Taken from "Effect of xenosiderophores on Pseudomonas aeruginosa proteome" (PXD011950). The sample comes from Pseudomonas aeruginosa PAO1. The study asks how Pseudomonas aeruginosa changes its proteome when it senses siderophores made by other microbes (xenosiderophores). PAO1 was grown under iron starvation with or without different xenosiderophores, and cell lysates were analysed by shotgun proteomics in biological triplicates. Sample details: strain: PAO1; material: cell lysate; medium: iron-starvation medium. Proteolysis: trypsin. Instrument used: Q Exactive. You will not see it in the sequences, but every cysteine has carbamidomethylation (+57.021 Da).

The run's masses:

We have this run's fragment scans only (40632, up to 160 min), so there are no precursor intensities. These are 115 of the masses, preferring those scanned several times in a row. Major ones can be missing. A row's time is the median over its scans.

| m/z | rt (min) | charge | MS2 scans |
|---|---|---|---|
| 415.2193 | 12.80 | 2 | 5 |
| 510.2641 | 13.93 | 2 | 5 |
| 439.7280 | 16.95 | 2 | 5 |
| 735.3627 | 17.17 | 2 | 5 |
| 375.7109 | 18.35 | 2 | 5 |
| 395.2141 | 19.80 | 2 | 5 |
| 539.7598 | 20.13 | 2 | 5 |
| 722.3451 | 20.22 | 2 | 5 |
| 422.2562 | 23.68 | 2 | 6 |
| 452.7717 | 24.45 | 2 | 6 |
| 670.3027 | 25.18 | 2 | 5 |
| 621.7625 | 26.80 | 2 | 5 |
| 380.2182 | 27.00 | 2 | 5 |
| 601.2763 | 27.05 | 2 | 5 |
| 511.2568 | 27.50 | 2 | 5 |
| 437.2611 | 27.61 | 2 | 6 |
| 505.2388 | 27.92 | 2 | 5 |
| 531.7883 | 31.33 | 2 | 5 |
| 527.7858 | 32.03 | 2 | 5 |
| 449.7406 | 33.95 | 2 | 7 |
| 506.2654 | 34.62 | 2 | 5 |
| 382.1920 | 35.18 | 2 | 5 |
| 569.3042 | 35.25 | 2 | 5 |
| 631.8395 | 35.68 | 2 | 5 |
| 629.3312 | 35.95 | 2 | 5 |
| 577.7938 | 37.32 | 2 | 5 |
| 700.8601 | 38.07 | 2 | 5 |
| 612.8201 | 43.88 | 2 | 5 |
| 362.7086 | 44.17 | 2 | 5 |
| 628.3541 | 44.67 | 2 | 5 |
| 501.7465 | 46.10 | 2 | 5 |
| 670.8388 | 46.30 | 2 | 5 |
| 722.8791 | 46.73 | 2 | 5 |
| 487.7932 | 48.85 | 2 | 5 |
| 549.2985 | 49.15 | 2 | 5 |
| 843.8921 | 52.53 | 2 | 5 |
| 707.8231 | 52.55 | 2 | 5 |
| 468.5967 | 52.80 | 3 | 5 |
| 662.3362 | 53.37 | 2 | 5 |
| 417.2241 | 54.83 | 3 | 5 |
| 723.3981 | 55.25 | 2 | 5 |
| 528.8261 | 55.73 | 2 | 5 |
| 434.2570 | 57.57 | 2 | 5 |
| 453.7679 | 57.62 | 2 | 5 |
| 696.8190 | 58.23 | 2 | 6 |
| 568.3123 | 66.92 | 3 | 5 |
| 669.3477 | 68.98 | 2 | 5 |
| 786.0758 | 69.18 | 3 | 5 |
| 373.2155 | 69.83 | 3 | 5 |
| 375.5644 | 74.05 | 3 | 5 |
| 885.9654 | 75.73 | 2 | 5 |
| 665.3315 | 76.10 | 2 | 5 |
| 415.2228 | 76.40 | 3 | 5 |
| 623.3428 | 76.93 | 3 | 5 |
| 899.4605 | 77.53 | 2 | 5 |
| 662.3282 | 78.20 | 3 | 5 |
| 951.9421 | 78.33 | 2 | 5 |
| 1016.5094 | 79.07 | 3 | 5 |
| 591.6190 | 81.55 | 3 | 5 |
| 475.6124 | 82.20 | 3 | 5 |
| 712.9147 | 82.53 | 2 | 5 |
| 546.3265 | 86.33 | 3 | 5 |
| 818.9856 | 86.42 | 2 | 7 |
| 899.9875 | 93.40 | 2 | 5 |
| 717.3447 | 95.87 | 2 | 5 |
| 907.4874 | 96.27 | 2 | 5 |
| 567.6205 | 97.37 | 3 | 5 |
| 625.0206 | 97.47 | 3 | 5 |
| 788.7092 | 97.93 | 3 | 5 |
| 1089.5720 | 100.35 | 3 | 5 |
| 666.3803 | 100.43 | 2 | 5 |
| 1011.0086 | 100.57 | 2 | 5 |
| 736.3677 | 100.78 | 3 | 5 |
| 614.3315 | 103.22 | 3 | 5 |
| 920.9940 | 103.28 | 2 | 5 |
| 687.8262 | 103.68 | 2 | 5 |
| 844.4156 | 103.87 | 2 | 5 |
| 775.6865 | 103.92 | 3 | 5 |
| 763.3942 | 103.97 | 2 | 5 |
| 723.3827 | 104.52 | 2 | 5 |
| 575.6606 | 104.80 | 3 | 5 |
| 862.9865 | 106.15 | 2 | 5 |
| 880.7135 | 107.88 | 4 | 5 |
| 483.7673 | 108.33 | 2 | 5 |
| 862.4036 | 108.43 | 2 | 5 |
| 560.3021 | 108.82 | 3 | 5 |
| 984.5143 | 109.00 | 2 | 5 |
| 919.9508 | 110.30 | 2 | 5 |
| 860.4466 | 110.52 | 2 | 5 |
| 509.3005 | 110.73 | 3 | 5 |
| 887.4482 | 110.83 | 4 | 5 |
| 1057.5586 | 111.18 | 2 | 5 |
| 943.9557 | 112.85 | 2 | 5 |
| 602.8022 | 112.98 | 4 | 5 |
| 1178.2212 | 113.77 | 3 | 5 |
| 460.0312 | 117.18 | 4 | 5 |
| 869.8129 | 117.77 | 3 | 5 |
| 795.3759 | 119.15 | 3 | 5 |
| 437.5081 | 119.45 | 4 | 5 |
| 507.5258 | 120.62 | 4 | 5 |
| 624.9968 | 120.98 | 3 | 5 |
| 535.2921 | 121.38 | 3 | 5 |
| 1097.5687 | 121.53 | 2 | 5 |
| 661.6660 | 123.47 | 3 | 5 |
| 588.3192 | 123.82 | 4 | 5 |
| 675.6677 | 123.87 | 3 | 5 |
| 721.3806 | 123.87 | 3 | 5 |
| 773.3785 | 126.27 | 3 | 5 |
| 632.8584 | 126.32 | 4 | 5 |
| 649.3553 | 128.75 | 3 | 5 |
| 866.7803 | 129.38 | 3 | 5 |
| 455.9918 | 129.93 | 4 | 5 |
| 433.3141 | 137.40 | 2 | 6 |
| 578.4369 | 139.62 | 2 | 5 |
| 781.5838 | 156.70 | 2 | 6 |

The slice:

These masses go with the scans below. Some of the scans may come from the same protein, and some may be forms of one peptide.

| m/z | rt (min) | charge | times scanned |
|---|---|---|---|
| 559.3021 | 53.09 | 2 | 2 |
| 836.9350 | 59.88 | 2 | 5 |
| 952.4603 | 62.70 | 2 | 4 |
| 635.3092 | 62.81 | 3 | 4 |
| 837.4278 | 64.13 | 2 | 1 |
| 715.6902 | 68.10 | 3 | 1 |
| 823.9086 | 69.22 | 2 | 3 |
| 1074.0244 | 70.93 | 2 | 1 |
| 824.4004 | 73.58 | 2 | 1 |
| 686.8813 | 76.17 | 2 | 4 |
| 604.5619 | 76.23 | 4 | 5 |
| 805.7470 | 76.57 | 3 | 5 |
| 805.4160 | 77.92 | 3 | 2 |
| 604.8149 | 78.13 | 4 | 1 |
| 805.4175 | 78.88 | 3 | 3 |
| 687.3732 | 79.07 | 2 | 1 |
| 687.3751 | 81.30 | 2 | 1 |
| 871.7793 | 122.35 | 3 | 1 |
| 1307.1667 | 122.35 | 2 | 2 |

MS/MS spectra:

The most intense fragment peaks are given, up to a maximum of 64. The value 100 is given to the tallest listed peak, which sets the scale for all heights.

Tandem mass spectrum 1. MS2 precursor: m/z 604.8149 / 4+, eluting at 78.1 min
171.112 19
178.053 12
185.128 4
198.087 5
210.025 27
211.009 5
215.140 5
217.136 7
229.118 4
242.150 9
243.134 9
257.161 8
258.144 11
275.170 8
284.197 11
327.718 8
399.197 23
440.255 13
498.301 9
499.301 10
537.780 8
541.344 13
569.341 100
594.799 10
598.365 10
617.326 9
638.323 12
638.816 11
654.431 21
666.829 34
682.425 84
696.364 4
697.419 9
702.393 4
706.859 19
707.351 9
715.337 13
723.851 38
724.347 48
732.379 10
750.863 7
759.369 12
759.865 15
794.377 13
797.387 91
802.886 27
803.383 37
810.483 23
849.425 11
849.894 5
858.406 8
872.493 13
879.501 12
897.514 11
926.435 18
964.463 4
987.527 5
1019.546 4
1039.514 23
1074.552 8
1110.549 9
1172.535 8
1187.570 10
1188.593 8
Possible identities:
1) IRDLALQSANGSNSDADRAALQK isolated at M+2	likely
2) IRDLALQSAN(deam)GSNSDADRAALQK isolated at M+1	long shot
From: B-type flagellin (fliC, P72151)
Assignments, taking the likeliest candidate:
171.112 19 none
178.053 12 none
185.128 4 int LA
198.087 5 none
210.025 27 none
211.009 5 none
215.140 5 none
217.136 7 none
229.118 4 int DL
242.150 9 int LQ
243.134 9 none
257.161 8 y2-H2O
258.144 11 y2-NH3
275.170 8 y2
284.197 11 none
327.718 8 none
399.197 23 none
440.255 13 b8-H2O++
498.301 9 b4
499.301 10 none
537.780 8 y10++
541.344 13 a5
569.341 100 b5
594.799 10 y11++
598.365 10 none
617.326 9 none
638.323 12 y12++
638.816 11 none
654.431 21 a6
666.829 34 y13++
682.425 84 b6
696.364 4 none
697.419 9 none
702.393 4 none
706.859 19 none
707.351 9 none
715.337 13 y14-NH3++
723.851 38 y14++
724.347 48 y14++ isotope
732.379 10 none
750.863 7 y15-NH3++
759.369 12 y15++
759.865 15 y15++ isotope
794.377 13 y16-NH3++
797.387 91 none
802.886 27 y16++
803.383 37 y16++ isotope
810.483 23 b7
849.425 11 none
849.894 5 none
858.406 8 y17-NH3++
872.493 13 y8
879.501 12 b8-H2O
897.514 11 b8
926.435 18 none
964.463 4 none
987.527 5 y9
1019.546 4 none
1039.514 23 none
1074.552 8 y10
1110.549 9 none
1172.535 8 none
1187.570 10 none
1188.593 8 y11

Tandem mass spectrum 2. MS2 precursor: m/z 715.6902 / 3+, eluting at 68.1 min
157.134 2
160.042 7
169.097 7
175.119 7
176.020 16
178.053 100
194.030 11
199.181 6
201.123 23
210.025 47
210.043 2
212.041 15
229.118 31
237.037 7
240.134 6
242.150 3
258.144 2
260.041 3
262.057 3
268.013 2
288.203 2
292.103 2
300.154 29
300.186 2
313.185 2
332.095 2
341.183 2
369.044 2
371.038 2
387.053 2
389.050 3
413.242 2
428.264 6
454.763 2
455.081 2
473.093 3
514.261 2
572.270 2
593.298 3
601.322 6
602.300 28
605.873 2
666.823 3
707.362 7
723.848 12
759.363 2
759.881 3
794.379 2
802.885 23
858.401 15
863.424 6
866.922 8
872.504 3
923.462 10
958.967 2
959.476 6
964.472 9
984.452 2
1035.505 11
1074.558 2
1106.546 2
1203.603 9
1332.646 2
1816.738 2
Possible identities:
1) DLALQSANGSNSDADRAALQK	very likely
From: B-type flagellin (fliC, P72151)
Assignments:
157.134 2 none
160.042 7 none
169.097 7 none
175.119 7 none
176.020 16 none
178.053 100 none
194.030 11 none
199.181 6 none
201.123 23 a2
210.025 47 none
210.043 2 none
212.041 15 none
229.118 31 b2
237.037 7 none
240.134 6 none
242.150 3 none
258.144 2 y2-NH3
260.041 3 none
262.057 3 none
268.013 2 none
288.203 2 none
292.103 2 none
300.154 29 b3
300.186 2 none
313.185 2 int ALQ
332.095 2 none
341.183 2 none
369.044 2 none
371.038 2 none
387.053 2 none
389.050 3 none
413.242 2 b4
428.264 6 none
454.763 2 none
455.081 2 none
473.093 3 none
514.261 2 none
572.270 2 none
593.298 3 none
601.322 6 none
602.300 28 none
605.873 2 none
666.823 3 y13++
707.362 7 none
723.848 12 y14++
759.363 2 y15++
759.881 3 none
794.379 2 y16-NH3++
802.885 23 y16++
858.401 15 y17-NH3++
863.424 6 none
866.922 8 y17++
872.504 3 y8
923.462 10 y18++
958.967 2 y19++
959.476 6 y19++ isotope
964.472 9 none
984.452 2 none
1035.505 11 none
1074.558 2 y10
1106.546 2 none
1203.603 9 none
1332.646 2 y13
1816.738 2 none

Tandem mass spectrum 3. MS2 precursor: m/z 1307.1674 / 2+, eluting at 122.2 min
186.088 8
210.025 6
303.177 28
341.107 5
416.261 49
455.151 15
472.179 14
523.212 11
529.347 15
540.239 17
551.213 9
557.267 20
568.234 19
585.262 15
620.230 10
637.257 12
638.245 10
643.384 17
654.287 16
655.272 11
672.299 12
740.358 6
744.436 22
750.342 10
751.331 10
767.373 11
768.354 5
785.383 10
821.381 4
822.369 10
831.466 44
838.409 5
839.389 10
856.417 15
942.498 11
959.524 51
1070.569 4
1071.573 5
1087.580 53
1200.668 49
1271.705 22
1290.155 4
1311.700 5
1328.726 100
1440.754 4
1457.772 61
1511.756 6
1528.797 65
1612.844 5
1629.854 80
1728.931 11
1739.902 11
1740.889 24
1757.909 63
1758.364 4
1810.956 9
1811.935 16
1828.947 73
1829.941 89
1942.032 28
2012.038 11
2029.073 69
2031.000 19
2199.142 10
Possible identities:
1) NANDGISLAQTAEGALQQSTNILQR	near certain
From: B-type flagellin (fliC, P72151)
Assignments:
186.088 8 b2
210.025 6 none
303.177 28 y2
341.107 5 none
416.261 49 y3
455.151 15 b5-NH3
472.179 14 b5
523.212 11 none
529.347 15 y4
540.239 17 none
551.213 9 none
557.267 20 a6
568.234 19 b6-NH3
585.262 15 b6
620.230 10 none
637.257 12 none
638.245 10 none
643.384 17 y5
654.287 16 b7-H2O
655.272 11 b7-NH3
672.299 12 b7
740.358 6 none
744.436 22 y6
750.342 10 none
751.331 10 none
767.373 11 b8-H2O
768.354 5 b8-NH3
785.383 10 b8
821.381 4 none
822.369 10 none
831.466 44 y7
838.409 5 b9-H2O
839.389 10 b9-NH3
856.417 15 b9
942.498 11 y8-NH3
959.524 51 y8
1070.569 4 y9-NH3
1071.573 5 y20++
1087.580 53 y9
1200.668 49 y10
1271.705 22 y11
1290.155 4 none
1311.700 5 y12-NH3
1328.726 100 y12
1440.754 4 y13-NH3
1457.772 61 y13
1511.756 6 none
1528.797 65 y14
1612.844 5 y15-NH3
1629.854 80 y15
1728.931 11 none
1739.902 11 y16-H2O
1740.889 24 y16-NH3
1757.909 63 y16
1758.364 4 none
1810.956 9 y17-H2O
1811.935 16 y17-NH3
1828.947 73 y17
1829.941 89 y17 isotope
1942.032 28 y18
2012.038 11 y19-NH3
2029.073 69 y19
2031.000 19 none
2199.142 10 none

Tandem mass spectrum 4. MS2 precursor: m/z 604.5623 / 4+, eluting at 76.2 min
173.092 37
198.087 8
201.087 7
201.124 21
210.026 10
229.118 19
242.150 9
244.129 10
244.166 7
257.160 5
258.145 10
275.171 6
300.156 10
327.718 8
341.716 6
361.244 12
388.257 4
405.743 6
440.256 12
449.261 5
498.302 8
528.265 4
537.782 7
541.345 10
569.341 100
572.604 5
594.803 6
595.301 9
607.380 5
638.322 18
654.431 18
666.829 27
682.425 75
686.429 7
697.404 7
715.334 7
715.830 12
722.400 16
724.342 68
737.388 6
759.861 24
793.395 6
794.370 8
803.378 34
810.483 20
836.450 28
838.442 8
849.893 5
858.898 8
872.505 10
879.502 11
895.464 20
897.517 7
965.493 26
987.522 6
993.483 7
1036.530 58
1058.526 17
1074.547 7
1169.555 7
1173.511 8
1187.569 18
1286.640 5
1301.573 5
Compared with scan 2, the neutral mass is about 270.17 Da heavier. Recurring here: that scan's y8, y10 and y13++.
Possible identities:
1) IRDLALQSAN(deam)GSNSDADRAALQK	near certain
From: B-type flagellin (fliC, P72151)
Assignments:
173.092 37 none
198.087 8 none
201.087 7 none
201.124 21 int DL-CO
210.026 10 none
229.118 19 int DL
242.150 9 int LQ
244.129 10 none
244.166 7 none
257.160 5 y2-H2O
258.145 10 y2-NH3
275.171 6 y2
300.156 10 int DLA
327.718 8 none
341.716 6 b6++
361.244 12 none
388.257 4 y3
405.743 6 b7++
440.256 12 b8-H2O++
449.261 5 b8++
498.302 8 b4
528.265 4 none
537.782 7 y10++
541.345 10 a5
569.341 100 b5
572.604 5 none
594.803 6 y11++
595.301 9 none
607.380 5 none
638.322 18 y12++
654.431 18 a6
666.829 27 y13++
682.425 75 b6
686.429 7 y6
697.404 7 none
715.334 7 y14-H2O++
715.830 12 y14-NH3++
722.400 16 none
724.342 68 y14++
737.388 6 none
759.861 24 y15++
793.395 6 none
794.370 8 y16-H2O++
803.378 34 y16++
810.483 20 b7
836.450 28 none
838.442 8 none
849.893 5 none
858.898 8 y17-NH3++
872.505 10 y8
879.502 11 b8-H2O
895.464 20 none
897.517 7 b8
965.493 26 none
987.522 6 y9
993.483 7 none
1036.530 58 none
1058.526 17 none
1074.547 7 y10
1169.555 7 none
1173.511 8 none
1187.569 18 none
1286.640 5 none
1301.573 5 none

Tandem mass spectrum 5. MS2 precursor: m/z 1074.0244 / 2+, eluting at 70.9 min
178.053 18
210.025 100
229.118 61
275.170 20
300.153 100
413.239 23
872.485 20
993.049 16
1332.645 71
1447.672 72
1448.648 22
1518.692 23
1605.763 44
Possible identities:
1) DLALQSAN(deam)GSNSDADRAALQK isolated at M+1	very likely
From: B-type flagellin (fliC, P72151)
Assignments:
178.053 18 none
210.025 100 none
229.118 61 b2
275.170 20 y2
300.153 100 b3
413.239 23 b4
872.485 20 y8
993.049 16 none
1332.645 71 y13
1447.672 72 y14
1448.648 22 none
1518.692 23 y15
1605.763 44 y16

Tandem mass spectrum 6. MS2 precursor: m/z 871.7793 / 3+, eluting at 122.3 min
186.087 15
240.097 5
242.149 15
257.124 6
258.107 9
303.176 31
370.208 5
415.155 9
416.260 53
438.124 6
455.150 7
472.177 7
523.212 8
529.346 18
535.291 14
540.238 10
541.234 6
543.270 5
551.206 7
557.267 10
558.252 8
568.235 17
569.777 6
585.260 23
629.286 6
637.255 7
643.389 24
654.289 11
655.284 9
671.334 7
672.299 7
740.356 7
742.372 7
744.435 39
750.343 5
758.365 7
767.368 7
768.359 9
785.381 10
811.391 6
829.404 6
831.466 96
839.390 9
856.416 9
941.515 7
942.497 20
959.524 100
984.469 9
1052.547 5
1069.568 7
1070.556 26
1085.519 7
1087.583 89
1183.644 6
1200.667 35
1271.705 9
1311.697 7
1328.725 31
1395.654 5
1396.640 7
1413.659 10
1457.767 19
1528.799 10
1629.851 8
Same neutral mass as scan 3, in a different charge state and at about the same time. Recurring here: that scan's y8, y9, y10, y11, y12, y13, y14 and y15.
Possible identities:
1) NANDGISLAQTAEGALQQSTNILQR	near certain
From: B-type flagellin (fliC, P72151)
Assignments:
186.087 15 b2
240.097 5 int AEG-H2O
242.149 15 int LQ
257.124 6 int QQ
258.107 9 int AEG
303.176 31 y2
370.208 5 int LQQ
415.155 9 b4
416.260 53 y3
438.124 6 none
455.150 7 b5-NH3
472.177 7 b5
523.212 8 none
529.346 18 y4
535.291 14 y9-H2O++
540.238 10 none
541.234 6 none
543.270 5 none
551.206 7 none
557.267 10 a6
558.252 8 none
568.235 17 b6-NH3
569.777 6 none
585.260 23 b6
629.286 6 none
637.255 7 none
643.389 24 y5
654.289 11 b7-H2O
655.284 9 none
671.334 7 none
672.299 7 b7
740.356 7 none
742.372 7 none
744.435 39 y6
750.343 5 none
758.365 7 none
767.368 7 b8-H2O
768.359 9 none
785.381 10 b8
811.391 6 none
829.404 6 none
831.466 96 y7
839.390 9 b9-NH3
856.416 9 b9
941.515 7 y8-H2O
942.497 20 y8-NH3
959.524 100 y8
984.469 9 b10
1052.547 5 none
1069.568 7 y9-H2O
1070.556 26 y9-NH3
1085.519 7 b11
1087.583 89 y9
1183.644 6 y10-NH3
1200.667 35 y10
1271.705 9 y11
1311.697 7 y12-NH3
1328.725 31 y12
1395.654 5 b15-H2O
1396.640 7 b15-NH3
1413.659 10 b15
1457.767 19 y13
1528.799 10 y14
1629.851 8 y15

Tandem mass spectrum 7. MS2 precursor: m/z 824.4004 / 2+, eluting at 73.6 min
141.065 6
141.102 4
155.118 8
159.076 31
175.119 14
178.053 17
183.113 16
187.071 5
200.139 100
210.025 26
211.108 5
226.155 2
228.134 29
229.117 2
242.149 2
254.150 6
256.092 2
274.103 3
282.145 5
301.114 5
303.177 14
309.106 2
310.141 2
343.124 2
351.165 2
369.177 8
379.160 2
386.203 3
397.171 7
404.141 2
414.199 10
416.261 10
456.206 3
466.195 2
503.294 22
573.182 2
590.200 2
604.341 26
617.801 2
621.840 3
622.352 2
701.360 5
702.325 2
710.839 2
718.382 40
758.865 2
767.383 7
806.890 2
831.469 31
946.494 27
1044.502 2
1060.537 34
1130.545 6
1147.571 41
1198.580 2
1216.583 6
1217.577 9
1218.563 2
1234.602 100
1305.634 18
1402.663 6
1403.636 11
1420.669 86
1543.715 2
Possible identities:
1) NLN(deam)ASSNDLNTSLQR	near certain
From: B-type flagellin (fliC, P72151)
Assignments:
141.065 6 int AS-H2O
141.102 4 none
155.118 8 none
159.076 31 int AS
175.119 14 y1
178.053 17 none
183.113 16 none
187.071 5 int N(deam)A
200.139 100 a2
210.025 26 none
211.108 5 b2-NH3
226.155 2 none
228.134 29 b2
229.117 2 int LN(deam)
242.149 2 int LQ
254.150 6 none
256.092 2 int N(deam)AS-H2O
274.103 3 int N(deam)AS
282.145 5 none
301.114 5 none
303.177 14 y2
309.106 2 none
310.141 2 none
343.124 2 none
351.165 2 none
369.177 8 none
379.160 2 none
386.203 3 a4
397.171 7 b4-NH3
404.141 2 int SSND
414.199 10 b4
416.261 10 y3
456.206 3 none
466.195 2 none
503.294 22 y4
573.182 2 none
590.200 2 none
604.341 26 y5
617.801 2 y11++
621.840 3 none
622.352 2 none
701.360 5 y6-NH3
702.325 2 y13-NH3++
710.839 2 y13++
718.382 40 y6
758.865 2 y14-NH3++
767.383 7 y14++
806.890 2 none
831.469 31 y7
946.494 27 y8
1044.502 2 none
1060.537 34 y9
1130.545 6 y10-NH3
1147.571 41 y10
1198.580 2 none
1216.583 6 y11-H2O
1217.577 9 y11-NH3
1218.563 2 none
1234.602 100 y11
1305.634 18 y12
1402.663 6 y13-H2O
1403.636 11 y13-NH3
1420.669 86 y13
1543.715 2 none

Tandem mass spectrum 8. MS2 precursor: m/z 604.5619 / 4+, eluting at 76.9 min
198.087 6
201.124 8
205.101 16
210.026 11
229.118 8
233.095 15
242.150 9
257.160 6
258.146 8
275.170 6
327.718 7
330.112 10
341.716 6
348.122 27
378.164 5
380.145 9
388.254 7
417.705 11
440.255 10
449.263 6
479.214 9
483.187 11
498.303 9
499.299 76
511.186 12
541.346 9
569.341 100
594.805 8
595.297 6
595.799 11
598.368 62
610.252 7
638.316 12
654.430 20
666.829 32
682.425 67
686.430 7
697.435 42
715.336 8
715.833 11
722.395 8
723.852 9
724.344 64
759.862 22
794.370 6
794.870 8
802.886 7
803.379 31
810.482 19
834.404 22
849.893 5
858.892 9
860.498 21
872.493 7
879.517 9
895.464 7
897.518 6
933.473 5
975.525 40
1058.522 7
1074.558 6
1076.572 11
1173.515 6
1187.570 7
Same precursor as scan 4. Shared peaks include scan 4's y8, y10, y11++, y12++, y13++, y14++, y15++ and y16++.
Possible identities:
1) IRDLALQSAN(deam)GSNSDADRAALQK	very likely
From: B-type flagellin (fliC, P72151)
Assignments:
198.087 6 none
201.124 8 int DL-CO
205.101 16 none
210.026 11 none
229.118 8 int DL
233.095 15 none
242.150 9 int LQ
257.160 6 y5-NH3++
258.146 8 y2-NH3
275.170 6 y2
327.718 7 none
330.112 10 none
341.716 6 b6++
348.122 27 none
378.164 5 none
380.145 9 none
388.254 7 y3
417.705 11 none
440.255 10 b8-H2O++
449.263 6 b8++
479.214 9 none
483.187 11 none
498.303 9 b4
499.299 76 none
511.186 12 none
541.346 9 a5
569.341 100 b5
594.805 8 y11++
595.297 6 none
595.799 11 none
598.368 62 none
610.252 7 none
638.316 12 y12++
654.430 20 a6
666.829 32 y13++
682.425 67 b6
686.430 7 y6
697.435 42 none
715.336 8 y14-H2O++
715.833 11 y14-NH3++
722.395 8 none
723.852 9 none
724.344 64 y14++
759.862 22 y15++
794.370 6 y16-H2O++
794.870 8 y16-NH3++
802.886 7 none
803.379 31 y16++
810.482 19 b7
834.404 22 none
849.893 5 none
858.892 9 y17-NH3++
860.498 21 none
872.493 7 y8
879.517 9 b8-H2O
895.464 7 none
897.518 6 b8
933.473 5 none
975.525 40 none
1058.522 7 none
1074.558 6 y10
1076.572 11 none
1173.515 6 none
1187.570 7 none

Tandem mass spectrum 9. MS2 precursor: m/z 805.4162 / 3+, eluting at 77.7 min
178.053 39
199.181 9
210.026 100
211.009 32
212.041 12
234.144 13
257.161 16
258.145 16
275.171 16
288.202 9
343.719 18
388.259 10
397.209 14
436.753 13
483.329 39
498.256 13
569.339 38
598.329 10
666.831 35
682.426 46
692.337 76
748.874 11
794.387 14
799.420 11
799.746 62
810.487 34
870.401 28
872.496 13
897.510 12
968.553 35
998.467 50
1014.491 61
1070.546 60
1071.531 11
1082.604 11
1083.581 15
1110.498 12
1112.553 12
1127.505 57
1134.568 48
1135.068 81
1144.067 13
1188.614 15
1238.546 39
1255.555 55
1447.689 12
Compared with scan 8, this peptide measures about 0.99 Da lighter. The peaks in common include scan 8's b5, b6, b7, b8, y2, y3, y8 and y13++.
Possible identities:
1) IRDLALQSANGSNSDADRAALQK	near certain
From: B-type flagellin (fliC, P72151)
Assignments:
178.053 39 none
199.181 9 none
210.026 100 none
211.009 32 none
212.041 12 none
234.144 13 none
257.161 16 y2-H2O
258.145 16 y2-NH3
275.171 16 y2
288.202 9 none
343.719 18 y6++
388.259 10 y3
397.209 14 none
436.753 13 y8++
483.329 39 none
498.256 13 none
569.339 38 b5
598.329 10 none
666.831 35 y13++
682.426 46 b6
692.337 76 none
748.874 11 none
794.387 14 y16-NH3++
799.420 11 p-H2O+++
799.746 62 p-NH3+++
810.487 34 b7
870.401 28 none
872.496 13 y8
897.510 12 b8
968.553 35 b9
998.467 50 none
1014.491 61 none
1070.546 60 b21++
1071.531 11 none
1082.604 11 b10
1083.581 15 none
1110.498 12 none
1112.553 12 none
1127.505 57 none
1134.568 48 b22++
1135.068 81 b22++ isotope
1144.067 13 none
1188.614 15 y11
1238.546 39 none
1255.555 55 none
1447.689 12 none

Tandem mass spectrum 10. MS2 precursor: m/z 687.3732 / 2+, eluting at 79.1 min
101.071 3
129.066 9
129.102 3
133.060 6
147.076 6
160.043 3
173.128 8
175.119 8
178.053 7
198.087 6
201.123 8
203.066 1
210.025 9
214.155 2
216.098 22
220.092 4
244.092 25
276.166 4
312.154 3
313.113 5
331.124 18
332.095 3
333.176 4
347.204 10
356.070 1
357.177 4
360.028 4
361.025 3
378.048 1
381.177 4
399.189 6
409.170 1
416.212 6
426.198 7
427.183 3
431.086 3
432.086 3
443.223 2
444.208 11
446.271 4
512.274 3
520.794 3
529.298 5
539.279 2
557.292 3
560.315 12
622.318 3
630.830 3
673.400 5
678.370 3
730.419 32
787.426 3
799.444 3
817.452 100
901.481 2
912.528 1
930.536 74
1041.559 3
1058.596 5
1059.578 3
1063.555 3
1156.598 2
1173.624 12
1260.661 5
Possible identities:
1) LSN(deam)QISGLNVATR	very likely
2) LSNQ(deam)ISGLNVATR	long shot
From: B-type flagellin (fliC, P72151)
Assignments, taking the likeliest candidate:
101.071 3 Imm-Q
129.066 9 none
129.102 3 none
133.060 6 none
147.076 6 none
160.043 3 none
173.128 8 a2
175.119 8 y1
178.053 7 none
198.087 6 none
201.123 8 b2
203.066 1 int SN(deam)
210.025 9 none
214.155 2 none
216.098 22 int N(deam)Q-CO
220.092 4 none
244.092 25 int N(deam)Q
276.166 4 y2
312.154 3 none
313.113 5 int SN(deam)Q-H2O
331.124 18 int SN(deam)Q
332.095 3 none
333.176 4 none
347.204 10 y3
356.070 1 none
357.177 4 int N(deam)QI
360.028 4 none
361.025 3 none
378.048 1 none
381.177 4 none
399.189 6 none
409.170 1 none
416.212 6 a4
426.198 7 b4-H2O
427.183 3 b4-NH3
431.086 3 none
432.086 3 none
443.223 2 none
444.208 11 b4
446.271 4 y4
512.274 3 none
520.794 3 y10-H2O++
529.298 5 a5
539.279 2 b5-H2O
557.292 3 b5
560.315 12 y5
622.318 3 y12-NH3++
630.830 3 y12++
673.400 5 y6
678.370 3 p-H2O++
730.419 32 y7
787.426 3 none
799.444 3 y8-H2O
817.452 100 y8
901.481 2 none
912.528 1 y9-H2O
930.536 74 y9
1041.559 3 y10-NH3
1058.596 5 y10
1059.578 3 none
1063.555 3 none
1156.598 2 y11-NH3
1173.624 12 y11
1260.661 5 y12

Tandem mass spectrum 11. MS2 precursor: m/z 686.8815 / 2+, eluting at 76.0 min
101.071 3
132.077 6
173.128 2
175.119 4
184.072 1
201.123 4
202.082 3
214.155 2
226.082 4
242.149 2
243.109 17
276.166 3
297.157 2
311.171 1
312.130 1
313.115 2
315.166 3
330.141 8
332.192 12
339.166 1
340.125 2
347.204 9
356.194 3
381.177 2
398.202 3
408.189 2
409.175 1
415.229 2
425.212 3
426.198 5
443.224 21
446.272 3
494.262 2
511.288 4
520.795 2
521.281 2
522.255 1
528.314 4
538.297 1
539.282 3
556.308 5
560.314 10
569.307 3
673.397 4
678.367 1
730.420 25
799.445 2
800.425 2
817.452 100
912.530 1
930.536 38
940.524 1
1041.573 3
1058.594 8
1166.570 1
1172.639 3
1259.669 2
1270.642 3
Relative to scan 10, this peptide measures about 0.98 Da lighter. The peaks in common include that scan's y3, y4, y5, y6, y7, y8, y9 and y10. Moved by the same mass: that scan's b4 to 443.224, b5 to 556.308, y11 to 1172.639, y12 to 1259.669.
Possible identities:
1) LSNQISGLNVATR	near certain
From: B-type flagellin (fliC, P72151)
Assignments:
101.071 3 Imm-Q
132.077 6 none
173.128 2 a2
175.119 4 y1
184.072 1 int SN-H2O
201.123 4 b2
202.082 3 int SN
214.155 2 int QI-CO
226.082 4 none
242.149 2 int QI
243.109 17 int NQ
276.166 3 y2
297.157 2 b3-H2O
311.171 1 none
312.130 1 int SNQ-H2O
313.115 2 none
315.166 3 b3
330.141 8 int SNQ
332.192 12 none
339.166 1 none
340.125 2 none
347.204 9 y3
356.194 3 int NQI
381.177 2 none
398.202 3 none
408.189 2 none
409.175 1 none
415.229 2 a4
425.212 3 b4-H2O
426.198 5 b4-NH3
443.224 21 b4
446.272 3 y4
494.262 2 none
511.288 4 none
520.795 2 y10-H2O++
521.281 2 none
522.255 1 none
528.314 4 a5
538.297 1 b5-H2O
539.282 3 b5-NH3
556.308 5 b5
560.314 10 y5
569.307 3 none
673.397 4 y6
678.367 1 p-NH3++
730.420 25 y7
799.445 2 y8-H2O
800.425 2 y8-NH3
817.452 100 y8
912.530 1 y9-H2O
930.536 38 y9
940.524 1 none
1041.573 3 y10-NH3
1058.594 8 y10
1166.570 1 none
1172.639 3 y11
1259.669 2 y12
1270.642 3 none

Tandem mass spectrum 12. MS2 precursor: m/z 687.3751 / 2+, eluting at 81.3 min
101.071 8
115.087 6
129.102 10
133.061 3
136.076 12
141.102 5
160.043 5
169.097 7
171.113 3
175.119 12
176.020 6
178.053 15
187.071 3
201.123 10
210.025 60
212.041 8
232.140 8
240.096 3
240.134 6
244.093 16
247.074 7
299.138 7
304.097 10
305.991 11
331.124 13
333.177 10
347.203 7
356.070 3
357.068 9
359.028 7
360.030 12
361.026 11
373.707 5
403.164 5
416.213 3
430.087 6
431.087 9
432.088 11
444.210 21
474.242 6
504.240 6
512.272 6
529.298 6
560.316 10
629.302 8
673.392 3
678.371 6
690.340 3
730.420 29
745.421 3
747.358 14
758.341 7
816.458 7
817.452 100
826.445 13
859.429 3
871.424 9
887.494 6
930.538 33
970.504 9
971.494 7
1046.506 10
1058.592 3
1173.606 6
The same precursor as scan 10, but 2 min later. Shared peaks include that scan's y3, y5, y6, y7, y8, y9, y10 and y11.
Possible identities:
1) LSN(deam)QISGLNVATR	near certain
From: B-type flagellin (fliC, P72151)
Assignments:
101.071 8 Imm-Q
115.087 6 none
129.102 10 none
133.061 3 none
136.076 12 none
141.102 5 none
160.043 5 none
169.097 7 none
171.113 3 none
175.119 12 y1
176.020 6 none
178.053 15 none
187.071 3 none
201.123 10 b2
210.025 60 none
212.041 8 none
232.140 8 none
240.096 3 none
240.134 6 none
244.093 16 none
247.074 7 none
299.138 7 none
304.097 10 none
305.991 11 none
331.124 13 int SN(deam)Q
333.177 10 none
347.203 7 y3
356.070 3 none
357.068 9 none
359.028 7 none
360.030 12 none
361.026 11 none
373.707 5 none
403.164 5 none
416.213 3 a4
430.087 6 none
431.087 9 none
432.088 11 none
444.210 21 b4
474.242 6 none
504.240 6 none
512.272 6 none
529.298 6 none
560.316 10 y5
629.302 8 none
673.392 3 y6
678.371 6 p-H2O++
690.340 3 none
730.420 29 y7
745.421 3 none
747.358 14 none
758.341 7 none
816.458 7 none
817.452 100 y8
826.445 13 none
859.429 3 none
871.424 9 none
887.494 6 none
930.538 33 y9
970.504 9 none
971.494 7 none
1046.506 10 none
1058.592 3 y10
1173.606 6 y11

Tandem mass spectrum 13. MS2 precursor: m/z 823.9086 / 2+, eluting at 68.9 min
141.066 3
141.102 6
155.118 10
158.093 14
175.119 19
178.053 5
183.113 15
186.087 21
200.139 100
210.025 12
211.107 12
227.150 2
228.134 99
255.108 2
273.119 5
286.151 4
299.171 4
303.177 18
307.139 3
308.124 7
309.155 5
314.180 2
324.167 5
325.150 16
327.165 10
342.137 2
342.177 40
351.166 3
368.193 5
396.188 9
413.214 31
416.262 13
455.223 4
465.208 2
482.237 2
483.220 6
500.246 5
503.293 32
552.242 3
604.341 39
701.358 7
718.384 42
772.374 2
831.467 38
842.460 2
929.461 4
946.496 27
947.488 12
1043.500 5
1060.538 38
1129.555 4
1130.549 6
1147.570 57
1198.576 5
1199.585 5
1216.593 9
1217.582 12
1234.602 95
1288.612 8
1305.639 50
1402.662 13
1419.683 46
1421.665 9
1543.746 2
Against scan 7, the neutral mass is about 0.98 Da lighter. The peaks in common include scan 7's y5, y6, y7, y8, y9, y10, y11 and y12. Moved by the same mass: that scan's b4 to 413.214, y13 to 1419.683.
Possible identities:
1) NLNASSNDLNTSLQR	near certain
From: B-type flagellin (fliC, P72151)
Assignments:
141.066 3 none
141.102 6 none
155.118 10 none
158.093 14 y1-NH3
175.119 19 y1
178.053 5 none
183.113 15 none
186.087 21 int NA
200.139 100 a2
210.025 12 none
211.107 12 b2-NH3
227.150 2 none
228.134 99 b2
255.108 2 int NAS-H2O
273.119 5 int NAS
286.151 4 y2-NH3
299.171 4 int LNA
303.177 18 y2
307.139 3 none
308.124 7 none
309.155 5 none
314.180 2 a3
324.167 5 b3-H2O
325.150 16 b3-NH3
327.165 10 none
342.137 2 none
342.177 40 b3
351.166 3 none
368.193 5 none
396.188 9 b4-NH3
413.214 31 b4
416.262 13 y3
455.223 4 none
465.208 2 none
482.237 2 b5-H2O
483.220 6 b5-NH3
500.246 5 b5
503.293 32 y4
552.242 3 none
604.341 39 y5
701.358 7 y6-NH3
718.384 42 y6
772.374 2 none
831.467 38 y7
842.460 2 none
929.461 4 y8-NH3
946.496 27 y8
947.488 12 none
1043.500 5 none
1060.538 38 y9
1129.555 4 y10-H2O
1130.549 6 y10-NH3
1147.570 57 y10
1198.576 5 none
1199.585 5 none
1216.593 9 y11-H2O
1217.582 12 y11-NH3
1234.602 95 y11
1288.612 8 y12-NH3
1305.639 50 y12
1402.662 13 y13-NH3
1419.683 46 y13
1421.665 9 none
1543.746 2 none

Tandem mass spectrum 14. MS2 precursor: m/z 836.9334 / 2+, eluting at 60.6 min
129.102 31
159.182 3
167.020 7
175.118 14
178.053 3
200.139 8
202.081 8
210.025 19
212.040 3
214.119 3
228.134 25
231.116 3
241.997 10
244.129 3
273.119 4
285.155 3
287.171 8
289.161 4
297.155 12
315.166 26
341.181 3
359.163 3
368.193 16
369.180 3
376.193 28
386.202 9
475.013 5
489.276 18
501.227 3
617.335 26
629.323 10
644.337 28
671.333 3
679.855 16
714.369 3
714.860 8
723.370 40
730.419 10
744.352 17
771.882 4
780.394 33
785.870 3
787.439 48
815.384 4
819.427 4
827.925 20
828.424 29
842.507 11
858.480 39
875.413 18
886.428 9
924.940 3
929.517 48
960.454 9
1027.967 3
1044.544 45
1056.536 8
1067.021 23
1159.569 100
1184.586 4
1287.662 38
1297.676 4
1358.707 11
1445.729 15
Possible identities:
1) INSAKDDAAGLQISNR	near certain
From: B-type flagellin (fliC, P72151)
Assignments:
129.102 31 none
159.182 3 none
167.020 7 none
175.118 14 y1
178.053 3 none
200.139 8 a2
202.081 8 int NS
210.025 19 none
212.040 3 none
214.119 3 none
228.134 25 b2
231.116 3 none
241.997 10 none
244.129 3 int KD
273.119 4 int NSA
285.155 3 none
287.171 8 a3
289.161 4 y2
297.155 12 b3-H2O
315.166 26 b3
341.181 3 none
359.163 3 y3-NH3
368.193 16 b4-H2O
369.180 3 b4-NH3
376.193 28 y3
386.202 9 b4
475.013 5 none
489.276 18 y4
501.227 3 none
617.335 26 y5
629.323 10 b6
644.337 28 y12++
671.333 3 y13-NH3++
679.855 16 y13++
714.369 3 y14-H2O++
714.860 8 y14-NH3++
723.370 40 y14++
730.419 10 y6
744.352 17 b7
771.882 4 y15-NH3++
780.394 33 y15++
785.870 3 none
787.439 48 y7
815.384 4 b8
819.427 4 none
827.925 20 p-H2O++
828.424 29 p-NH3++
842.507 11 none
858.480 39 y8
875.413 18 none
886.428 9 b9
924.940 3 none
929.517 48 y9
960.454 9 none
1027.967 3 none
1044.544 45 y10
1056.536 8 b11
1067.021 23 none
1159.569 100 y11
1184.586 4 b12
1287.662 38 y12
1297.676 4 b13
1358.707 11 y13
1445.729 15 y14

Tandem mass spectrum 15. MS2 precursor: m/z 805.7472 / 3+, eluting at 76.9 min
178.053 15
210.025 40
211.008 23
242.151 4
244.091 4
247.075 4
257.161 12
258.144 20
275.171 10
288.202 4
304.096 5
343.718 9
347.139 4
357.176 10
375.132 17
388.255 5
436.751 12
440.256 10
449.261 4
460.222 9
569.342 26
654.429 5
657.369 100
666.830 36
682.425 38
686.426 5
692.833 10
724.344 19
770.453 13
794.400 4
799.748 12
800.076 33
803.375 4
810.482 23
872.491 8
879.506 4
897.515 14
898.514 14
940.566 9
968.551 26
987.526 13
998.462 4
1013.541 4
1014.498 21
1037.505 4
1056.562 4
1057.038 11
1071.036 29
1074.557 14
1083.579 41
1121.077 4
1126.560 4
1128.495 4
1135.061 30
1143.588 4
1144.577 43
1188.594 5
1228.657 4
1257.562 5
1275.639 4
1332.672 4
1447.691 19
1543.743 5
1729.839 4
Same neutral mass as scan 4, in a different charge state. The peaks in common include that scan's y3, y6, y8, y9, y10, y13++, y14++ and y16++.
Possible identities:
1) IRDLALQSAN(deam)GSNSDADRAALQK	near certain
From: B-type flagellin (fliC, P72151)
Assignments:
178.053 15 none
210.025 40 none
211.008 23 none
242.151 4 int LQ
244.091 4 int AN(deam)G
247.075 4 none
257.161 12 y2-H2O
258.144 20 y2-NH3
275.171 10 y2
288.202 4 none
304.096 5 none
343.718 9 y6++
347.139 4 none
357.176 10 none
375.132 17 none
388.255 5 y3
436.751 12 y8++
440.256 10 b8-H2O++
449.261 4 b8++
460.222 9 none
569.342 26 b5
654.429 5 a6
657.369 100 none
666.830 36 y13++
682.425 38 b6
686.426 5 y6
692.833 10 none
724.344 19 y14++
770.453 13 none
794.400 4 none
799.748 12 p-H2O+++
800.076 33 p-NH3+++
803.375 4 y16++
810.482 23 b7
872.491 8 y8
879.506 4 b8-H2O
897.515 14 b8
898.514 14 b8 isotope
940.566 9 none
968.551 26 b9
987.526 13 y9
998.462 4 none
1013.541 4 none
1014.498 21 b20++
1037.505 4 none
1056.562 4 none
1057.038 11 none
1071.036 29 b21++
1074.557 14 y10
1083.579 41 b10
1121.077 4 none
1126.560 4 b22-NH3++
1128.495 4 none
1135.061 30 b22++
1143.588 4 none
1144.577 43 none
1188.594 5 y11
1228.657 4 none
1257.562 5 none
1275.639 4 y12
1332.672 4 none
1447.691 19 y14
1543.743 5 b15
1729.839 4 none

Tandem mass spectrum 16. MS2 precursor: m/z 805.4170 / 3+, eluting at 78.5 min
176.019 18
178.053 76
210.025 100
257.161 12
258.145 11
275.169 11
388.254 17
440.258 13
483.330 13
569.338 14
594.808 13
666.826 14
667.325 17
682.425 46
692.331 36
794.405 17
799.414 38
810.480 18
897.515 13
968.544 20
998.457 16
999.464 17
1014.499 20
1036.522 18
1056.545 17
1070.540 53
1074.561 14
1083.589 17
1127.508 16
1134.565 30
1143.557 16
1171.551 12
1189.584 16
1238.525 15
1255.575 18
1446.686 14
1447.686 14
Same precursor as scan 9. Shared peaks include scan 9's b7, b8, b9, b21++, b22++, y2, y3 and y13++.
Possible identities:
1) IRDLALQSANGSNSDADRAALQK	near certain
From: B-type flagellin (fliC, P72151)
Assignments:
176.019 18 none
178.053 76 none
210.025 100 none
257.161 12 y2-H2O
258.145 11 y2-NH3
275.169 11 y2
388.254 17 y3
440.258 13 b8-H2O++
483.330 13 none
569.338 14 b5
594.808 13 y11++
666.826 14 y13++
667.325 17 y13++ isotope
682.425 46 b6
692.331 36 none
794.405 17 none
799.414 38 p-H2O+++
810.480 18 b7
897.515 13 b8
968.544 20 b9
998.457 16 none
999.464 17 none
1014.499 20 none
1036.522 18 none
1056.545 17 y10-H2O
1070.540 53 b21++
1074.561 14 y10
1083.589 17 none
1127.508 16 none
1134.565 30 b22++
1143.557 16 none
1171.551 12 y11-NH3
1189.584 16 none
1238.525 15 none
1255.575 18 none
1446.686 14 y14
1447.686 14 y14 isotope

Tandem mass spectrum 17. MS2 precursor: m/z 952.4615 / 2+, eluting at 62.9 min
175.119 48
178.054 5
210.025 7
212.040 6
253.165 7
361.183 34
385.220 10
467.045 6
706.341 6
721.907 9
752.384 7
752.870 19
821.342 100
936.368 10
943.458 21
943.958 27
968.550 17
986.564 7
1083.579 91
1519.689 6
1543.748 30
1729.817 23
Relative to scan 15, the neutral mass is about 511.31 Da lighter. Shared peaks include scan 15's b9, b10 and b15. Moved by the same mass: scan 15's y6 to 175.119 (y1 here), y8 to 361.183 (y3 here), y14 to 936.368 (y9 here).
Possible identities:
1) IRDLALQSAN(deam)GSNSDADR	very likely
From: B-type flagellin (fliC, P72151)
Assignments:
175.119 48 y1
178.054 5 none
210.025 7 none
212.040 6 none
253.165 7 b2-NH3
361.183 34 y3
385.220 10 b3
467.045 6 none
706.341 6 b14-NH3++
721.907 9 none
752.384 7 none
752.870 19 none
821.342 100 y8
936.368 10 y9
943.458 21 p-H2O++
943.958 27 p-NH3++
968.550 17 b9
986.564 7 none
1083.579 91 b10
1519.689 6 y15
1543.748 30 b15
1729.817 23 b17

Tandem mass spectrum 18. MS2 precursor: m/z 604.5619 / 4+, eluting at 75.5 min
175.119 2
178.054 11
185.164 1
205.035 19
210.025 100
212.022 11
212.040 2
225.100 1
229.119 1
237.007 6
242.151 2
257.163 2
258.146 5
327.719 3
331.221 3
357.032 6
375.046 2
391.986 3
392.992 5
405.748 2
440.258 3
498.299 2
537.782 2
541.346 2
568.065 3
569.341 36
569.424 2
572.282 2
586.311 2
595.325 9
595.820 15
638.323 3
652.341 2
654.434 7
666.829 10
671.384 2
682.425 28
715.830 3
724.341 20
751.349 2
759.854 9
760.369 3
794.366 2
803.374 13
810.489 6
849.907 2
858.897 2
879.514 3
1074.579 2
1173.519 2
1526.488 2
The same precursor as scan 8. Recurring here: that scan's b5, b6, b7, y12++, y13++, y14++, y15++ and y16++.
Possible identities:
1) IRDLALQSAN(deam)GSNSDADRAALQK	very likely
From: B-type flagellin (fliC, P72151)
Assignments:
175.119 2 none
178.054 11 none
185.164 1 none
205.035 19 none
210.025 100 none
212.022 11 none
212.040 2 none
225.100 1 none
229.119 1 none
237.007 6 none
242.151 2 none
257.163 2 y2-H2O
258.146 5 y2-NH3
327.719 3 none
331.221 3 none
357.032 6 none
375.046 2 none
391.986 3 none
392.992 5 none
405.748 2 b7++
440.258 3 b8-H2O++
498.299 2 b4
537.782 2 y10++
541.346 2 a5
568.065 3 none
569.341 36 b5
569.424 2 none
572.282 2 none
586.311 2 none
595.325 9 none
595.820 15 none
638.323 3 y12++
652.341 2 none
654.434 7 a6
666.829 10 y13++
671.384 2 none
682.425 28 b6
715.830 3 y14-NH3++
724.341 20 y14++
751.349 2 y15-NH3++
759.854 9 y15++
760.369 3 none
794.366 2 y16-H2O++
803.374 13 y16++
810.489 6 b7
849.907 2 none
858.897 2 y17-NH3++
879.514 3 b8-H2O
1074.579 2 none
1173.519 2 none
1526.488 2 none

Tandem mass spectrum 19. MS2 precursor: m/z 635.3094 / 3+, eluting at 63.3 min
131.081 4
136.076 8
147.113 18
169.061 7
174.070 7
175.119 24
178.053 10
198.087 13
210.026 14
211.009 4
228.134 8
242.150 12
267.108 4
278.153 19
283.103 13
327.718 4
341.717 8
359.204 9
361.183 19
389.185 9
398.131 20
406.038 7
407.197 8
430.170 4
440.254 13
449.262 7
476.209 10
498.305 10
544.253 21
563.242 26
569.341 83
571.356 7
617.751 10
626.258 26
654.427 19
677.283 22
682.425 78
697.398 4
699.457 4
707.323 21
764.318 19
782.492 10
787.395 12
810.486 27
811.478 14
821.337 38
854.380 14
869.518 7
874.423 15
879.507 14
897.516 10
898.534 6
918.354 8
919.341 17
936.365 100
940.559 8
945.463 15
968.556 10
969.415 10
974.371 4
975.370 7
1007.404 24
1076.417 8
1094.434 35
The same neutral mass as scan 17, at another charge and at about the same time. The peaks in common include that scan's b9, y1, y3, y8 and y9.
Possible identities:
1) IRDLALQSAN(deam)GSNSDADR	near certain
From: B-type flagellin (fliC, P72151)
Assignments:
131.081 4 none
136.076 8 none
147.113 18 none
169.061 7 none
174.070 7 none
175.119 24 y1
178.053 10 none
198.087 13 none
210.026 14 none
211.009 4 none
228.134 8 none
242.150 12 int LQ
267.108 4 none
278.153 19 none
283.103 13 none
327.718 4 none
341.717 8 b6++
359.204 9 none
361.183 19 y3
389.185 9 none
398.131 20 none
406.038 7 none
407.197 8 none
430.170 4 none
440.254 13 b8-H2O++
449.262 7 b8++
476.209 10 y4
498.305 10 b4
544.253 21 none
563.242 26 y5
569.341 83 b5
571.356 7 none
617.751 10 none
626.258 26 none
654.427 19 a6
677.283 22 y6
682.425 78 b6
697.398 4 none
699.457 4 none
707.323 21 none
764.318 19 y7
782.492 10 a7
787.395 12 none
810.486 27 b7
811.478 14 none
821.337 38 y8
854.380 14 none
869.518 7 a8
874.423 15 none
879.507 14 b8-H2O
897.516 10 b8
898.534 6 none
918.354 8 y9-H2O
919.341 17 y9-NH3
936.365 100 y9
940.559 8 a9
945.463 15 none
968.556 10 b9
969.415 10 none
974.371 4 none
975.370 7 none
1007.404 24 y10
1076.417 8 y11-H2O
1094.434 35 y11

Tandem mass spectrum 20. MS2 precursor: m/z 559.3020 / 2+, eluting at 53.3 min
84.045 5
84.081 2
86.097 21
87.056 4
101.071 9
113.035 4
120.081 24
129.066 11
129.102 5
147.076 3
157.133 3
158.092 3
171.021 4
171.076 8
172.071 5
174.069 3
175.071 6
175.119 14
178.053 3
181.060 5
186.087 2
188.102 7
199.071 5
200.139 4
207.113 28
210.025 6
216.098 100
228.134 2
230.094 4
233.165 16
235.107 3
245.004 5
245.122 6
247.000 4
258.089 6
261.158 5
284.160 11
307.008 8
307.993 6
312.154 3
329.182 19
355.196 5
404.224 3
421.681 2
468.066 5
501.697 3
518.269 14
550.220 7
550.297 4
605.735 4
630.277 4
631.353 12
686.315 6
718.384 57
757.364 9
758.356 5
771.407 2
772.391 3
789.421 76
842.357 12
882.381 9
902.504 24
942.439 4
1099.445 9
Possible identities:
1) TNIASLNTQR	near certain
From: B-type flagellin (fliC, P72151)
Assignments:
84.045 5 Imm-Q-NH3
84.081 2 none
86.097 21 Imm-L/I
87.056 4 Imm-N
101.071 9 Imm-Q
113.035 4 none
120.081 24 none
129.066 11 none
129.102 5 none
147.076 3 none
157.133 3 none
158.092 3 y1-NH3
171.021 4 none
171.076 8 none
172.071 5 none
174.069 3 none
175.071 6 none
175.119 14 y1
178.053 3 none
181.060 5 none
186.087 2 none
188.102 7 a2
199.071 5 b2-NH3
200.139 4 int NI-CO
207.113 28 none
210.025 6 none
216.098 100 b2
228.134 2 int NI
230.094 4 none
233.165 16 none
235.107 3 none
245.004 5 none
245.122 6 none
247.000 4 none
258.089 6 none
261.158 5 none
284.160 11 none
307.008 8 none
307.993 6 none
312.154 3 b3-NH3
329.182 19 b3
355.196 5 none
404.224 3 y3
421.681 2 none
468.066 5 none
501.697 3 none
518.269 14 y4
550.220 7 none
550.297 4 p-H2O++
605.735 4 none
630.277 4 none
631.353 12 y5
686.315 6 none
718.384 57 y6
757.364 9 none
758.356 5 none
771.407 2 y7-H2O
772.391 3 y7-NH3
789.421 76 y7
842.357 12 none
882.381 9 none
902.504 24 y8
942.439 4 none
1099.445 9 none

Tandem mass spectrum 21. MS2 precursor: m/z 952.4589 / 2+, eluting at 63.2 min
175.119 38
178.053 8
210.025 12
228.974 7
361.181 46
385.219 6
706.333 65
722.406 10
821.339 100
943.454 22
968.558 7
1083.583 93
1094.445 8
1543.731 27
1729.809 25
The same neutral mass as scan 19, in a different charge state and at about the same time. The peaks in common include that scan's b9, y1, y3, y8 and y11.
Possible identities:
1) IRDLALQSAN(deam)GSNSDADR	very likely
From: B-type flagellin (fliC, P72151)
Assignments:
175.119 38 y1
178.053 8 none
210.025 12 none
228.974 7 none
361.181 46 y3
385.219 6 b3
706.333 65 b14-NH3++
722.406 10 none
821.339 100 y8
943.454 22 p-H2O++
968.558 7 b9
1083.583 93 b10
1094.445 8 y11
1543.731 27 b15
1729.809 25 b17

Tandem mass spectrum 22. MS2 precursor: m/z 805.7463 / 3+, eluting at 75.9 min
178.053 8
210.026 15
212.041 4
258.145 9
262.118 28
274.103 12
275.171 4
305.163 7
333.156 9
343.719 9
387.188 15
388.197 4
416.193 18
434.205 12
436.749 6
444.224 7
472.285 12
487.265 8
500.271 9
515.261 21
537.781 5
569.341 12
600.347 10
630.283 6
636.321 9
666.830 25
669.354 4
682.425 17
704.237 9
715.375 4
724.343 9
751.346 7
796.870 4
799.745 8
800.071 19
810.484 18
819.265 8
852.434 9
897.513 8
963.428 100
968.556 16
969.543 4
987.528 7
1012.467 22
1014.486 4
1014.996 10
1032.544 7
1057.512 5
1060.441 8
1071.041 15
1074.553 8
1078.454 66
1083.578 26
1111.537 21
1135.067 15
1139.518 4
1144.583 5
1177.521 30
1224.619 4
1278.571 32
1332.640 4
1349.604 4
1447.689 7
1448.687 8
The same neutral mass as scan 8, at another charge. The peaks in common include scan 8's b5, b6, b7, b8, y2, y10, y13++ and y14++.
Possible identities:
1) IRDLALQSAN(deam)GSNSDADRAALQK	near certain
From: B-type flagellin (fliC, P72151)
Assignments:
178.053 8 none
210.026 15 none
212.041 4 none
258.145 9 y2-NH3
262.118 28 none
274.103 12 int SAN(deam)
275.171 4 y2
305.163 7 none
333.156 9 none
343.719 9 y6++
387.188 15 none
388.197 4 none
416.193 18 none
434.205 12 none
436.749 6 y8++
444.224 7 none
472.285 12 none
487.265 8 none
500.271 9 none
515.261 21 none
537.781 5 y10++
569.341 12 b5
600.347 10 none
630.283 6 none
636.321 9 none
666.830 25 y13++
669.354 4 none
682.425 17 b6
704.237 9 none
715.375 4 none
724.343 9 y14++
751.346 7 y15-NH3++
796.870 4 none
799.745 8 p-H2O+++
800.071 19 p-NH3+++
810.484 18 b7
819.265 8 none
852.434 9 none
897.513 8 b8
963.428 100 none
968.556 16 b9
969.543 4 none
987.528 7 y9
1012.467 22 none
1014.486 4 b20++
1014.996 10 b20++ isotope
1032.544 7 none
1057.512 5 none
1060.441 8 none
1071.041 15 b21++
1074.553 8 y10
1078.454 66 none
1083.578 26 b10
1111.537 21 none
1135.067 15 b22++
1139.518 4 none
1144.583 5 none
1177.521 30 none
1224.619 4 none
1278.571 32 none
1332.640 4 y13
1349.604 4 none
1447.689 7 y14
1448.687 8 y14 isotope

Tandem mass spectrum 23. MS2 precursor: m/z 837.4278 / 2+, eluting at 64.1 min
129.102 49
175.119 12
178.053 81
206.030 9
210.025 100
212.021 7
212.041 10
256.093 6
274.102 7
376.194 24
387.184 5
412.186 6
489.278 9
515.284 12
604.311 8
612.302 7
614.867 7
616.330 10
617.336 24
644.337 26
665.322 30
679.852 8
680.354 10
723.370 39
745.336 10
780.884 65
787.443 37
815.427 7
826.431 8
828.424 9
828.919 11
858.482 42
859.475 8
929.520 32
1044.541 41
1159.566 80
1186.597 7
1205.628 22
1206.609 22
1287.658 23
Against scan 14, the neutral mass is about 0.99 Da heavier. The peaks in common include scan 14's y8, y9, y10, y11, y12, y12++, y13++ and y14++. Moved by the same mass, divided by the ion's charge: that scan's b4 to 387.184, b7 to 745.336, y15++ to 780.884.
Possible identities:
1) IN(deam)SAKDDAAGLQISNR	near certain
From: B-type flagellin (fliC, P72151)
Assignments:
129.102 49 none
175.119 12 y1
178.053 81 none
206.030 9 none
210.025 100 none
212.021 7 none
212.041 10 none
256.093 6 int N(deam)SA-H2O
274.102 7 int N(deam)SA
376.194 24 y3
387.184 5 b4
412.186 6 none
489.278 9 y4
515.284 12 b5
604.311 8 none
612.302 7 b6-H2O
614.867 7 none
616.330 10 none
617.336 24 y5
644.337 26 y12++
665.322 30 none
679.852 8 y13++
680.354 10 y13++ isotope
723.370 39 y14++
745.336 10 b7
780.884 65 y15++
787.443 37 y7
815.427 7 none
826.431 8 none
828.424 9 p-H2O++
828.919 11 p-NH3++
858.482 42 y8
859.475 8 none
929.520 32 y9
1044.541 41 y10
1159.566 80 y11
1186.597 7 none
1205.628 22 none
1206.609 22 none
1287.658 23 y12

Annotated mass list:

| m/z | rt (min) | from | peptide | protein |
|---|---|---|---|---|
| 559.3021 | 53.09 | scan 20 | TNIASLNTQR | fliC |
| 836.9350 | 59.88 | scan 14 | INSAKDDAAGLQISNR | fliC |
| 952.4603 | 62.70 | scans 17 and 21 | IRDLALQSAN(deam)GSNSDADR | fliC |
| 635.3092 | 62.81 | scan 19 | IRDLALQSAN(deam)GSNSDADR | fliC |
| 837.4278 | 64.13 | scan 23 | IN(deam)SAKDDAAGLQISNR | fliC |
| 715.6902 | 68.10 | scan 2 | DLALQSANGSNSDADRAALQK | fliC |
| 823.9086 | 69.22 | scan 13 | NLNASSNDLNTSLQR | fliC |
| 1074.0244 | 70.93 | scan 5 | DLALQSAN(deam)GSNSDADRAALQK isolated at M+1 | fliC |
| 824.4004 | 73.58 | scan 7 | NLN(deam)ASSNDLNTSLQR | fliC |
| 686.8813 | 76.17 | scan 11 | LSNQISGLNVATR | fliC |
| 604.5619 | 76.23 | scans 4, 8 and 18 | IRDLALQSAN(deam)GSNSDADRAALQK | fliC |
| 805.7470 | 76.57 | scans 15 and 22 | IRDLALQSAN(deam)GSNSDADRAALQK | fliC |
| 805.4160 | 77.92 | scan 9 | IRDLALQSANGSNSDADRAALQK | fliC |
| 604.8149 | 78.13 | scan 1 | IRDLALQSANGSNSDADRAALQK isolated at M+2 (uncertain) | fliC |
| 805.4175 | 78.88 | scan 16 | IRDLALQSANGSNSDADRAALQK | fliC |
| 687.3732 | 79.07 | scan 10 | LSN(deam)QISGLNVATR (site uncertain) | fliC |
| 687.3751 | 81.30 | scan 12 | LSN(deam)QISGLNVATR | fliC |
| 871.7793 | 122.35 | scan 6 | NANDGISLAQTAEGALQQSTNILQR | fliC |
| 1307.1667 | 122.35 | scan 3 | NANDGISLAQTAEGALQQSTNILQR | fliC |

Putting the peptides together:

- Scans 1, 2, 3, 4, 5, 6, 7, 8, 9, 10, 11, 12, 13, 14, 15, 16, 17, 18, 19, 20, 21, 22 and 23: 8 peptides of B-type flagellin (fliC, P72151). These scans cover residues 7-31 and 38-114 of its 488 residues.